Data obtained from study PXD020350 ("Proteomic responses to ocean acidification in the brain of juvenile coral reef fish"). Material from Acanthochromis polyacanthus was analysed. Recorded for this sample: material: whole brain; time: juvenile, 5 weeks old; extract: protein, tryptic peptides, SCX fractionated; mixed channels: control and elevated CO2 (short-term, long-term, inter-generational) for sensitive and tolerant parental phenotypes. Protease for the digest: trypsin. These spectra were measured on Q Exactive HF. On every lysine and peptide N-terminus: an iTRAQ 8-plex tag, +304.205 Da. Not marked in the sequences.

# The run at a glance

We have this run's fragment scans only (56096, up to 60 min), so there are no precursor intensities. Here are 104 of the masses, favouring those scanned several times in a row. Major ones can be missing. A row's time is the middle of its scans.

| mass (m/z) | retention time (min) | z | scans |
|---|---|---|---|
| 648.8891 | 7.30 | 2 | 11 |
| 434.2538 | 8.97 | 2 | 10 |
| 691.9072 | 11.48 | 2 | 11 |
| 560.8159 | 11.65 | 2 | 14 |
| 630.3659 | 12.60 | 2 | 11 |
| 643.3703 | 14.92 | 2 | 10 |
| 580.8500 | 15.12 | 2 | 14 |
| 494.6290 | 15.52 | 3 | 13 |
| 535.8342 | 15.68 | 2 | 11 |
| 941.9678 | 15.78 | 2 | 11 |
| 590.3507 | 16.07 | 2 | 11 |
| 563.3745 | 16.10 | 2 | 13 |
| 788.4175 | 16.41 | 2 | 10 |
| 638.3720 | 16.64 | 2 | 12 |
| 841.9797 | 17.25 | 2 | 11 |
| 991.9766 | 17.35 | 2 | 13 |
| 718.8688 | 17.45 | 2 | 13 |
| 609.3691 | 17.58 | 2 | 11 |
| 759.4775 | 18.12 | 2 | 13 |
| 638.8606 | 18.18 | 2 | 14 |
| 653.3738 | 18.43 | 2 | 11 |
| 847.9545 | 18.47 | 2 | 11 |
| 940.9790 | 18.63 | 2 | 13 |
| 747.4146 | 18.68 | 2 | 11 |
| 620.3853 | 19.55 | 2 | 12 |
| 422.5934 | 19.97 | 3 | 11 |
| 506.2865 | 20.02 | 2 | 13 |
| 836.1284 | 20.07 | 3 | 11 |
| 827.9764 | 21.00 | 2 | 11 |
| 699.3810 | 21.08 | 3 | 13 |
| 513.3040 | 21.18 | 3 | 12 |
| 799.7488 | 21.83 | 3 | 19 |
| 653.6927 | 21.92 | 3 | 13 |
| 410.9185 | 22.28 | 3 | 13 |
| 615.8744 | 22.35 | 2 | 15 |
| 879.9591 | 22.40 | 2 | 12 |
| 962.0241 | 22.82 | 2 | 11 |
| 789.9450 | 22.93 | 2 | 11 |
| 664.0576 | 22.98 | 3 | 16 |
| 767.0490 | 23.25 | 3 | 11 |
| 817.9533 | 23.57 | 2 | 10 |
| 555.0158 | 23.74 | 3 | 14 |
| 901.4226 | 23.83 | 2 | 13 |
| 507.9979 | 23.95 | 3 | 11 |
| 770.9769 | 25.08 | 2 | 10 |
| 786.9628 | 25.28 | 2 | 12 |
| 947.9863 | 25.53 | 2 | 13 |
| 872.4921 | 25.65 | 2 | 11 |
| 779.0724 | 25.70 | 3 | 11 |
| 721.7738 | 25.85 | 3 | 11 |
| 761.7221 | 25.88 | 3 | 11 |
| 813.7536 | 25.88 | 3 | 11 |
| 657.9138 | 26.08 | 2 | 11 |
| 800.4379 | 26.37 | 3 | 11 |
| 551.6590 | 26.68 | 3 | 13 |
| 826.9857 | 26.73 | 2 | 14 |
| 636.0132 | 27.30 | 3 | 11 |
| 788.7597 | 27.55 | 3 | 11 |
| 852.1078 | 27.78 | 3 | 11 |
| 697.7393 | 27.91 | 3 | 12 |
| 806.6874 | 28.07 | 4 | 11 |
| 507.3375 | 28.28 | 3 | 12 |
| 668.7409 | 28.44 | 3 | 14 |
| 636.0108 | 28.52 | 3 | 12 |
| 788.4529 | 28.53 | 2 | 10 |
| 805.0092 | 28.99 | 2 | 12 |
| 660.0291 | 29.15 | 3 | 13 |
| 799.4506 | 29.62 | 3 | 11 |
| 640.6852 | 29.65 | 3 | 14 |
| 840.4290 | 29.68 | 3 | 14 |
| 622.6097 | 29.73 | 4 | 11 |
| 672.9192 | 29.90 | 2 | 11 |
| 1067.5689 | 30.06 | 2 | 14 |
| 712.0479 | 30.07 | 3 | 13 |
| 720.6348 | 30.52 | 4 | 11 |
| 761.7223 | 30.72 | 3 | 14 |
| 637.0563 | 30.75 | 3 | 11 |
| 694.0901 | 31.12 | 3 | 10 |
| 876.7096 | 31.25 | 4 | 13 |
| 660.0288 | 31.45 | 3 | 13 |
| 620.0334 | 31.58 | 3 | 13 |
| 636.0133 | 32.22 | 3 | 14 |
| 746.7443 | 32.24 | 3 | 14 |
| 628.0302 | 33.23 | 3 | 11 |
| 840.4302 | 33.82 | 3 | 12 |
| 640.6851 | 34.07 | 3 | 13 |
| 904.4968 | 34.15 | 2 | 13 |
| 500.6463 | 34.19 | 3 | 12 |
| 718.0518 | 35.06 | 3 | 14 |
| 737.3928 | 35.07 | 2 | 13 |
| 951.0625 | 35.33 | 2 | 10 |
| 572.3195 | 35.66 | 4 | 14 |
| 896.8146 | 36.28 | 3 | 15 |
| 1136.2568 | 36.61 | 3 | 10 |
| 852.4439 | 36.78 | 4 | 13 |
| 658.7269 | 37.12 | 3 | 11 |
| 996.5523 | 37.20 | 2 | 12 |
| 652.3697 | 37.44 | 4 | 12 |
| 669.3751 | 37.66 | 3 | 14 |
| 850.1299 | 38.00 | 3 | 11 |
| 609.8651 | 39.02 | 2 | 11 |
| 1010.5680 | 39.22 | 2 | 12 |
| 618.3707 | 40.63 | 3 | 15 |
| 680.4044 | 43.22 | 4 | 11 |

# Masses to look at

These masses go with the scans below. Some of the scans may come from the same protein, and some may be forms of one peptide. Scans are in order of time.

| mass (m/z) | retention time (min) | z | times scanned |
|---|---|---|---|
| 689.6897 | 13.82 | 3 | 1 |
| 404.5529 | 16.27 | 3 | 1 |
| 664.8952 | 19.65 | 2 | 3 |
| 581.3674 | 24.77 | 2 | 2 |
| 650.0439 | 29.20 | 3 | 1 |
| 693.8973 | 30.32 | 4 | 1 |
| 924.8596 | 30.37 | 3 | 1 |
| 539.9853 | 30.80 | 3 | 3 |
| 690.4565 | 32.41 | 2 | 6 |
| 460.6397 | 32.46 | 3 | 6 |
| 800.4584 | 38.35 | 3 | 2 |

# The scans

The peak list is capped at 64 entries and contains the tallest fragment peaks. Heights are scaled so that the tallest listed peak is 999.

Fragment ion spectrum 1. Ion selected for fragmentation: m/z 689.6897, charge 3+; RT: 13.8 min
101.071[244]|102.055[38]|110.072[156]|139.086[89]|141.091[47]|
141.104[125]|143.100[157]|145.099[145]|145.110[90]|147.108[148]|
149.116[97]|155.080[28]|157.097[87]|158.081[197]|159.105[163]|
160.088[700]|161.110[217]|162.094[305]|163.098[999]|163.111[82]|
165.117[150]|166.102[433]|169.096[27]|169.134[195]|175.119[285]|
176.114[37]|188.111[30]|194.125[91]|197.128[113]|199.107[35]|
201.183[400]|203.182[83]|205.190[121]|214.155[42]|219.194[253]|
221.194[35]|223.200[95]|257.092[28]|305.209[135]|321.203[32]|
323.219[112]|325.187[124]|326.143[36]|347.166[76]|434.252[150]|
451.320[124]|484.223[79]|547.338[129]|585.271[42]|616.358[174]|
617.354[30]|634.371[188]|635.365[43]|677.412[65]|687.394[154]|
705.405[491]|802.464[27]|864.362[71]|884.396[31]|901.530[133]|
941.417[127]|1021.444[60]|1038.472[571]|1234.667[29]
Peak identities: 101.071 (imm(Q)), 102.055 (imm(E)), 110.072 (imm(H)), 175.119 (y_1), 305.209 (tag ion), 325.187 (int PVQ), 326.143 (int PGGN), 347.166 (y_3), 434.252 (b_1), 484.223 (y_4), 547.338 (b_2), 585.271 (y_5), 616.358 (b_3-H2O), 634.371 (b_3), 677.412 (a_4), 687.394 (b_4-H2O), 705.405 (b_4), 802.464 (b_5), 884.396 (y_8), 901.530 (b_6), 941.417 (y_9), 1021.444 (y_10-NH3), 1038.472 (y_10)
Best candidate: ELSAPVQPGGNQTHGDR (firm, 99%)

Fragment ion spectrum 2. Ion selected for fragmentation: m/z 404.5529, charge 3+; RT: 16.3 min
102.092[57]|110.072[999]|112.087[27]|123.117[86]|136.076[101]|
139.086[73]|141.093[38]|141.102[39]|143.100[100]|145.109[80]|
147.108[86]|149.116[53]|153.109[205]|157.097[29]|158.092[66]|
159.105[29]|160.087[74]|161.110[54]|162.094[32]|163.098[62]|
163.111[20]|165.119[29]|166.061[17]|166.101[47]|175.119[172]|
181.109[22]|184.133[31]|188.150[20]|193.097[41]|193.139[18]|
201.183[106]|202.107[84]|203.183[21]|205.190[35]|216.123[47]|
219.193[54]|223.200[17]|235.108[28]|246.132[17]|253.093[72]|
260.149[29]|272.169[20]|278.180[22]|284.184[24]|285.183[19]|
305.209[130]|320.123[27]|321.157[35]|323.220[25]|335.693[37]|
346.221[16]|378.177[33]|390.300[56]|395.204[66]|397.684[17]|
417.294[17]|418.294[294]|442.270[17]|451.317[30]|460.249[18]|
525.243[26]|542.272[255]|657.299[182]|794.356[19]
Peak identities: 110.072 (imm(H)), 112.087 (imm(R-NH3)), 136.076 (imm(Y)), 158.092 (y_1-NH3), 175.119 (y_1), 253.093 (int HD), 278.180 (b_2^2+), 320.123 (int DFG), 321.157 (y_2-NH3), 335.693 (b_3^2+), 378.177 (y_3-NH3), 390.300 (a_1), 395.204 (y_3), 397.684 (y_6^2+), 418.294 (b_1), 525.243 (y_4-NH3), 542.272 (y_4), 657.299 (y_5), 794.356 (y_6)
Best candidate: LHDFGYR (firm, 99%)

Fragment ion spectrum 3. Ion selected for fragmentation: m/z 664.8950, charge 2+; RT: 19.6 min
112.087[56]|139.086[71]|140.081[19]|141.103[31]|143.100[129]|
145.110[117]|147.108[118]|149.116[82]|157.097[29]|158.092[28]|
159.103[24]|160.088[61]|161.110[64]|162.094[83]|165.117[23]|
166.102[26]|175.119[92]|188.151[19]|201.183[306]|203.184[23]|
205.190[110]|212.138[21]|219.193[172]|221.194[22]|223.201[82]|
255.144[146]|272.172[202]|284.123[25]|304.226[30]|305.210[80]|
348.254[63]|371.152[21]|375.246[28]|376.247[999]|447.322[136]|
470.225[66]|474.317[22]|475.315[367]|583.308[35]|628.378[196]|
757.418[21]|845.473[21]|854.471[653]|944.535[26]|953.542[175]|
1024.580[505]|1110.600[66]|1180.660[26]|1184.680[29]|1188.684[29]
Peak identities: 112.087 (imm(R-NH3)), 158.092 (y_1-NH3), 175.119 (y_1), 255.144 (y_2-NH3), 272.172 (y_2), 284.123 (int PEG), 305.210 (tag ion), 348.254 (a_1), 376.247 (b_1), 447.322 (a_2), 470.225 (int PEGSV), 475.315 (b_2), 583.308 (int PEGSVI), 628.378 (y_6), 757.418 (y_7), 845.473 (b_6), 854.471 (y_8), 944.535 (b_7), 953.542 (y_9)
Best candidate: AVPEGSVIPR (firm, 99%)

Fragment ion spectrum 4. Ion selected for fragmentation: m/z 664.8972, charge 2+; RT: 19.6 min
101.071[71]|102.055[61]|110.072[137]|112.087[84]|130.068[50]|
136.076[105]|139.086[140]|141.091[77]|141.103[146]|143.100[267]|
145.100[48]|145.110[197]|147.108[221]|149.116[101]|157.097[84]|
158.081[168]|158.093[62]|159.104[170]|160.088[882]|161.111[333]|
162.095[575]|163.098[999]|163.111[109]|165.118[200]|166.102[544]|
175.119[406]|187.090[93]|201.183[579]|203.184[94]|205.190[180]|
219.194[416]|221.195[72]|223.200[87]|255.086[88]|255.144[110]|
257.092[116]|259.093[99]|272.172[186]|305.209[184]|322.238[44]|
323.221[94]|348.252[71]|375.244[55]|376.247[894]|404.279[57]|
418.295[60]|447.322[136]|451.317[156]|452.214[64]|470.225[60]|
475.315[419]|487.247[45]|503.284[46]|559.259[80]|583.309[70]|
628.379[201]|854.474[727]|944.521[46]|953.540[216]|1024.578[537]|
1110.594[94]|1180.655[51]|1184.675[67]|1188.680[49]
The same precursor as scan 3 and at about the same time. The peaks in common include scan 3's b_1, b_2, b_7, y_1, y_2, y_6, y_8 and y_9.
Peak identities: 102.055 (imm(E)), 112.087 (imm(R-NH3)), 158.093 (y_1-NH3), 175.119 (y_1), 255.144 (y_2-NH3), 272.172 (y_2), 305.209 (tag ion), 348.252 (a_1), 376.247 (b_1), 447.322 (a_2), 470.225 (int PEGSV), 475.315 (b_2), 583.309 (int PEGSVI), 628.379 (y_6), 854.474 (y_8), 944.521 (b_7), 953.540 (y_9)
Best candidate: AVPEGSVIPR (firm, 99%)

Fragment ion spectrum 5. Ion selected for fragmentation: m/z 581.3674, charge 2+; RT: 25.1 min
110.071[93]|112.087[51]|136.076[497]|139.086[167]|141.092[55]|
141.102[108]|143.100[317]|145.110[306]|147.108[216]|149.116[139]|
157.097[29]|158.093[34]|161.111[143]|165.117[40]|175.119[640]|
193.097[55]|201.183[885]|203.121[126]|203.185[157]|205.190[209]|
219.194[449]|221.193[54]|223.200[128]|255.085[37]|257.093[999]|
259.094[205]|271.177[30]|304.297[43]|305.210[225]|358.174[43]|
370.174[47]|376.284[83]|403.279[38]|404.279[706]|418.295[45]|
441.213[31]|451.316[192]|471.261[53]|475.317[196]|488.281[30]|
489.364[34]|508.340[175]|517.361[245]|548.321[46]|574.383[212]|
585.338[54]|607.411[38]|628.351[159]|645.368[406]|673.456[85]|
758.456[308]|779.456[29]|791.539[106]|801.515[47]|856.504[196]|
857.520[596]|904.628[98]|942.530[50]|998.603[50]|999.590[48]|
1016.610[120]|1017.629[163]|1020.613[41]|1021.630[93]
Peak identities: 112.087 (imm(R-NH3)), 136.076 (imm(Y)), 158.093 (y_1-NH3), 175.119 (y_1), 271.177 (y_2-NH3), 305.210 (tag ion), 358.174 (int PPY), 376.284 (a_1), 404.279 (b_1), 471.261 (int LPPY), 489.364 (a_2), 517.361 (b_2), 548.321 (y_4), 628.351 (y_5-NH3), 645.368 (y_5), 758.456 (y_6)
Best candidate: VLPPYIR (tentative, 45%)

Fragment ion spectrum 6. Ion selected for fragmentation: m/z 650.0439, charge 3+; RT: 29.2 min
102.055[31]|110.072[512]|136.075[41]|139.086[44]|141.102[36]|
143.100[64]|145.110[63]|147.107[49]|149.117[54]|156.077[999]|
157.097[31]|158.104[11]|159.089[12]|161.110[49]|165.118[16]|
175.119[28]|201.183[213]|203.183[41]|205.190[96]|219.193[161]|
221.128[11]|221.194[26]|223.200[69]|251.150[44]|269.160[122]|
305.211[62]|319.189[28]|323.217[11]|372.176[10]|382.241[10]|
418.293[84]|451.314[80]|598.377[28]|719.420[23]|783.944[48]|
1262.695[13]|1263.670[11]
Peak identities: 102.055 (imm(E)), 110.072 (imm(H)), 156.077 (y_1), 251.150 (y_2-H2O), 269.160 (y_2), 305.211 (tag ion), 372.176 (int ELE), 382.241 (y_3), 418.293 (b_1), 719.420 (b_7^2+), 783.944 (b_8^2+)
Best candidate: LKESELEELLH (firm, 99%)

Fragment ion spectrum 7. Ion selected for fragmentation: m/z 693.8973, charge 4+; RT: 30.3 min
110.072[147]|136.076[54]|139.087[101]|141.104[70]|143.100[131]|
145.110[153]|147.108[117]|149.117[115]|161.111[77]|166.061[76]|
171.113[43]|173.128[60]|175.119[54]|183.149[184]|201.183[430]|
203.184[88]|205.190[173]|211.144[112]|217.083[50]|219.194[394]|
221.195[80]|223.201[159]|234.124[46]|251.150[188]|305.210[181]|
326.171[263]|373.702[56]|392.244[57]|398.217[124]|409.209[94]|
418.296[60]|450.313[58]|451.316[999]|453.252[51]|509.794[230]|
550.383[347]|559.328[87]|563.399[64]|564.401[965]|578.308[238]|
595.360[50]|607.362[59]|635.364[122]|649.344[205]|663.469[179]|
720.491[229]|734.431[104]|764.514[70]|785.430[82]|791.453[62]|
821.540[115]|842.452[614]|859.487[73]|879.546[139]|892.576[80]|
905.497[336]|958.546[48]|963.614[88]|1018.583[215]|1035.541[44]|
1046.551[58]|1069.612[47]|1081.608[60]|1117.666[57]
Peak identities: 305.210 (tag ion), 326.171 (int PLD), 392.244 (b_1), 451.316 (y_1), 564.401 (y_2), 578.308 (b_3), 607.362 (b_9^2+), 649.344 (b_4), 663.469 (y_3), 764.514 (y_4), 785.430 (b_13^2+), 842.452 (b_14^2+), 859.487 (b_6), 879.546 (y_5), 958.546 (b_7), 1046.551 (b_18-H2O^2+)
Best candidate: SADAPLVVRPDSGNPLDTVLK (firm, 99%)
Probable co-eluting peptide: TTGAVGNIVAATGLVK [z=3] - 550.383 (y_2), 635.364 (b_4), 720.491 (y_4), 734.431 (b_5), 791.453 (b_6), 821.540 (y_5), 892.576 (y_6), 905.497 (b_7), 963.614 (y_7), 1018.583 (b_8)

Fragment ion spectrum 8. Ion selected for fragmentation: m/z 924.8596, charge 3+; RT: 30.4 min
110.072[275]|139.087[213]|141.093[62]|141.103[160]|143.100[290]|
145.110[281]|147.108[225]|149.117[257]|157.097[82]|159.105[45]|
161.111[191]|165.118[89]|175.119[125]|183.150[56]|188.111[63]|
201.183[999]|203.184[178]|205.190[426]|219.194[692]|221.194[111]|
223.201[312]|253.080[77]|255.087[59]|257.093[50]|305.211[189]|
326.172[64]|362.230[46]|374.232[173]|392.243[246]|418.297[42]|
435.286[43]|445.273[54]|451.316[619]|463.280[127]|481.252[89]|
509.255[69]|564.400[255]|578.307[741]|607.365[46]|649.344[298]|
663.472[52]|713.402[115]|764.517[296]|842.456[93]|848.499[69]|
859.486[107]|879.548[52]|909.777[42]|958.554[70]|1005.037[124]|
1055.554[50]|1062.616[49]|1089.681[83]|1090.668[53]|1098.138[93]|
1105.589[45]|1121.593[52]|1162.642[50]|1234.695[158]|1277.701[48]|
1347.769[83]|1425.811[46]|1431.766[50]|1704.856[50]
Same neutral mass as scan 7, at another charge and at about the same time. The peaks in common include scan 7's b_7, b_9^2+, b_14^2+, y_1, y_2, y_3, y_4 and y_5.
Peak identities: 305.211 (tag ion), 326.172 (int PLD), 392.243 (b_1), 435.286 (a_2), 445.273 (b_2-H2O), 451.316 (y_1), 463.280 (b_2), 564.400 (y_2), 578.307 (b_3), 607.365 (b_9^2+), 649.344 (b_4), 663.472 (y_3), 713.402 (b_11^2+), 764.517 (y_4), 842.456 (b_14^2+), 859.486 (b_6), 879.548 (y_5), 958.554 (b_7), 1005.037 (b_17^2+), 1055.554 (b_18^2+), 1062.616 (y_17^2+), 1089.681 (y_7), 1098.138 (y_18^2+), 1347.769 (y_10), 1425.811 (b_11)
Best candidate: SADAPLVVRPDSGNPLDTVLK (firm, 99%)

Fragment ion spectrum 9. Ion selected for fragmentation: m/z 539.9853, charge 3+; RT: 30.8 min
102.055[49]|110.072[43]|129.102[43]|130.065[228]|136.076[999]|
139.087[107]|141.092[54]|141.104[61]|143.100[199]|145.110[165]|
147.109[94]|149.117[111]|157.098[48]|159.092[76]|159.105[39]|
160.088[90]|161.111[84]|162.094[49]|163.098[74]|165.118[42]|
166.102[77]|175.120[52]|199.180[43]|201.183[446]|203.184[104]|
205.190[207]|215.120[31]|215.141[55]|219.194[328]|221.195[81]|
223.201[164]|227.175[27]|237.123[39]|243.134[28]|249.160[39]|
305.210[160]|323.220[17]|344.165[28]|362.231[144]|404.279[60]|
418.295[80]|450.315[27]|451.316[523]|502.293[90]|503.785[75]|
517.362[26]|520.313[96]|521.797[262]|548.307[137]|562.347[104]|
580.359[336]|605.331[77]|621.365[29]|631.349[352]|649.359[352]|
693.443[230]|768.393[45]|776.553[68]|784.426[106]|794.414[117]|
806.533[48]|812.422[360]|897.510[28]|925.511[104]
Peak identities: 102.055 (imm(E)), 136.076 (imm(Y)), 159.092 (imm(W)), 199.180 (int IL-CO), 227.175 (int IL), 243.134 (int LE), 305.210 (tag ion), 362.231 (b_1), 451.316 (y_1), 520.313 (a_2), 548.307 (b_2), 562.347 (y_2-H2O), 580.359 (y_2), 621.365 (a_3), 631.349 (b_3-H2O), 649.359 (b_3), 693.443 (y_3), 784.426 (a_4), 794.414 (b_4-H2O), 806.533 (y_4), 812.422 (b_4), 897.510 (a_5), 925.511 (b_5)
Best candidate: GWTYILEK (firm, 99%)

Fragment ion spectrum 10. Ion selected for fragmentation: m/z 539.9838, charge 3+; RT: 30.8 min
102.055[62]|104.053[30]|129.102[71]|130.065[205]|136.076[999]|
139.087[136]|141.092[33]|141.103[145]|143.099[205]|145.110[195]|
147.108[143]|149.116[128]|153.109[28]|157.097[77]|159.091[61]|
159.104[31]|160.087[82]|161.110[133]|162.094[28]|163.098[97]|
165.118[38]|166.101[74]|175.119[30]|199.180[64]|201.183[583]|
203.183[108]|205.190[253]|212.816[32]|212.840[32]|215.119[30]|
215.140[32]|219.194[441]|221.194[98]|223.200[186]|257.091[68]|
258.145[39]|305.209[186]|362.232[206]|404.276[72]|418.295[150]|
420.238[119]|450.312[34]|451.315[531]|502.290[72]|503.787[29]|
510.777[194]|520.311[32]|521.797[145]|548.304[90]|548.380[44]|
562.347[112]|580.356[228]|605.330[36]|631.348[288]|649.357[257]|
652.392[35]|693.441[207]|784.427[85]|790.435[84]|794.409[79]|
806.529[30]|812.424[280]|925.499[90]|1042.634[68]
Same precursor as scan 9 and at about the same time. The peaks in common include that scan's b_2, b_3, b_4, b_5, y_1, y_2, y_3 and y_4.
Peak identities: 102.055 (imm(E)), 136.076 (imm(Y)), 159.091 (imm(W)), 305.209 (tag ion), 362.232 (b_1), 451.315 (y_1), 520.311 (a_2), 548.304 (b_2), 562.347 (y_2-H2O), 580.356 (y_2), 631.348 (b_3-H2O), 649.357 (b_3), 693.441 (y_3), 784.427 (a_4), 794.409 (b_4-H2O), 806.529 (y_4), 812.424 (b_4), 925.499 (b_5)
Best candidate: GWTYILEK (firm, 99%)

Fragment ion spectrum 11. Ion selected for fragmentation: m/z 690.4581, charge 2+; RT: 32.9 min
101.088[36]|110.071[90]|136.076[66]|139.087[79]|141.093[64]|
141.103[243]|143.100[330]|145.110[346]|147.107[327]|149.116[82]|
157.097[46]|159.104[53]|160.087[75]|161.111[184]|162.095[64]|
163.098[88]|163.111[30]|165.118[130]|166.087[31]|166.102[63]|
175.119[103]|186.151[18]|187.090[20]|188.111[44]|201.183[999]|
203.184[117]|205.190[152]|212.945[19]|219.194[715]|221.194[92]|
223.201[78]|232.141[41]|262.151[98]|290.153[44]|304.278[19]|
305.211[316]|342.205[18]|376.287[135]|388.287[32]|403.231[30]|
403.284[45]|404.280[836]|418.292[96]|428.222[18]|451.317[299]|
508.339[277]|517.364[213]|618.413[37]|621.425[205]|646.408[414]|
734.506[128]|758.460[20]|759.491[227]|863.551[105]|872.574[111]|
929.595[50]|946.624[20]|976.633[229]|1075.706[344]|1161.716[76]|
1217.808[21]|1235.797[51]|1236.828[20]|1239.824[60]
Peak identities: 305.211 (tag ion), 376.287 (a_1), 404.280 (b_1), 451.317 (y_1), 508.339 (y_2), 517.364 (b_2), 618.413 (a_3), 621.425 (y_3), 646.408 (b_3), 734.506 (y_4), 759.491 (b_4), 863.551 (y_5), 872.574 (b_5), 929.595 (b_6), 976.633 (y_6)
Best candidate: VLEILGK (good, 95%)

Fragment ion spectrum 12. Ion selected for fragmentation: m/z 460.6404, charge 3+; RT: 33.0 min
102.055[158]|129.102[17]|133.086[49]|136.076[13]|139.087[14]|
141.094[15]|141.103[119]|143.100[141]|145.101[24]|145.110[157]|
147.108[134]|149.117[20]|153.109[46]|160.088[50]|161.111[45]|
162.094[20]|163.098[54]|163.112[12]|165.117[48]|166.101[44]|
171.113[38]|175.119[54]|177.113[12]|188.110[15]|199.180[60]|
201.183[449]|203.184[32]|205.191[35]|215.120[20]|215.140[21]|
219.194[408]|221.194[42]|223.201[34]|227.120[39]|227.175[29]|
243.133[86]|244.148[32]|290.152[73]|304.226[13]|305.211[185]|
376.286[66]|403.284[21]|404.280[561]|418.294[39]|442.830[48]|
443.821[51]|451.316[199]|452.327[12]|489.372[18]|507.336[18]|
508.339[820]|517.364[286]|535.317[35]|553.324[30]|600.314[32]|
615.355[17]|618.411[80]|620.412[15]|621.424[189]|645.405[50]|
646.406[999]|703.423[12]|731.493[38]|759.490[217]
Same neutral mass as scan 11, in a different charge state and at about the same time. The peaks in common include scan 11's b_1, b_2, b_3, b_4, y_1, y_2 and y_3.
Peak identities: 102.055 (imm(E)), 171.113 (int LG), 199.180 (int IL-CO), 215.140 (int LE-CO), 227.175 (int IL), 243.133 (int LE), 305.211 (tag ion), 376.286 (a_1), 404.280 (b_1), 451.316 (y_1), 489.372 (a_2), 508.339 (y_2), 517.364 (b_2), 618.411 (a_3), 621.424 (y_3), 646.406 (b_3), 731.493 (a_4), 759.490 (b_4)
Best candidate: VLEILGK (good, 95%)

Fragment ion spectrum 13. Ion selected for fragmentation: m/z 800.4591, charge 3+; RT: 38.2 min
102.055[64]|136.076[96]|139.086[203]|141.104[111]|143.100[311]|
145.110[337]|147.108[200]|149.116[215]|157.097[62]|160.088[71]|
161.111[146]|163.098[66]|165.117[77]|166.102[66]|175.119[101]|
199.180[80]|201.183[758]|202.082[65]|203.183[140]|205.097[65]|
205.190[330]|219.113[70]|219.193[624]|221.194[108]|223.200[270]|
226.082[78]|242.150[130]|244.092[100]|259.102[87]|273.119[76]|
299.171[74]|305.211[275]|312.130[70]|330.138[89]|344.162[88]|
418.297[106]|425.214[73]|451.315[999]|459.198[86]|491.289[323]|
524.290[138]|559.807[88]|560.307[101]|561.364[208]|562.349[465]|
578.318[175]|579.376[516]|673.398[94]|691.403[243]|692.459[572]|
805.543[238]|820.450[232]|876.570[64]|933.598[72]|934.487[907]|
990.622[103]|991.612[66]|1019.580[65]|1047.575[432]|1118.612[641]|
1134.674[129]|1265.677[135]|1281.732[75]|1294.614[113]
Peak identities: 102.055 (imm(E)), 202.082 (int GSG), 205.097 (int FG), 219.113 (int AF), 226.082 (int EN-H2O), 242.150 (int LQ), 244.092 (int EN), 259.102 (int GSGG), 273.119 (int SGGA), 299.171 (int NIA), 305.211 (tag ion), 451.315 (y_1), 491.289 (b_1), 560.307 (b_2-H2O), 561.364 (y_2-H2O), 562.349 (y_2-NH3), 578.318 (b_2), 579.376 (y_2), 673.398 (b_3-H2O), 691.403 (b_3), 692.459 (y_3), 805.543 (y_4), 820.450 (b_4), 876.570 (y_5), 933.598 (y_6), 934.487 (b_5), 990.622 (y_7), 1019.580 (a_6), 1047.575 (b_6), 1118.612 (b_7), 1134.674 (y_9), 1265.677 (b_8), 1281.732 (y_10)
Best candidate: WSIENIAFGSGGALLQK (firm, 99%)

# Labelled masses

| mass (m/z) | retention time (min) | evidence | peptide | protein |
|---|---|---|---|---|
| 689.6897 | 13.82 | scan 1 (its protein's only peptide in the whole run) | ELSAPVQPGGNQTHGDR | Mediator of RNA polymerase II transcription subunit 1 (A0A3Q1GGZ3) (rests on one peptide) |
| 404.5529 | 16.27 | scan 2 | LHDFGYR | Nicotinamide phosphoribosyltransferase (A0A3Q1G4Q1) |
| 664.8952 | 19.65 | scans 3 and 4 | AVPEGSVIPR | Nicotinamide phosphoribosyltransferase (A0A3Q1G4Q1) |
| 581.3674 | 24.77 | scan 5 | VLPPYIR (only a guess) | Nicotinamide phosphoribosyltransferase (A0A3Q1G4Q1), if the peptide is right |
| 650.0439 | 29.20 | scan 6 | LKESELEELLH | Nicotinamide phosphoribosyltransferase (A0A3Q1G4Q1) |
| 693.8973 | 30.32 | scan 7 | SADAPLVVRPDSGNPLDTVLK | Nicotinamide phosphoribosyltransferase (A0A3Q1G4Q1) |
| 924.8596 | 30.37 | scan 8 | SADAPLVVRPDSGNPLDTVLK | Nicotinamide phosphoribosyltransferase (A0A3Q1G4Q1) |
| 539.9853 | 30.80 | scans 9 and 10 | GWTYILEK | Nicotinamide phosphoribosyltransferase (A0A3Q1G4Q1) |
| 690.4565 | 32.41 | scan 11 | VLEILGK | Nicotinamide phosphoribosyltransferase (A0A3Q1G4Q1) |
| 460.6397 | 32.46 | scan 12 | VLEILGK | Nicotinamide phosphoribosyltransferase (A0A3Q1G4Q1) |
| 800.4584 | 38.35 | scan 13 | WSIENIAFGSGGALLQK | Nicotinamide phosphoribosyltransferase (A0A3Q1G4Q1) |

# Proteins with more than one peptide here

- Scans 2, 3, 4, 6, 7, 8, 9, 10, 11, 12 and 13: 7 peptides of Nicotinamide phosphoribosyltransferase (A0A3Q1G4Q1). These scans cover residues 99-106, 117-126, 189-195, 302-329, 372-388 and 481-491 of its 491 residues. Scan 5 may belong here too.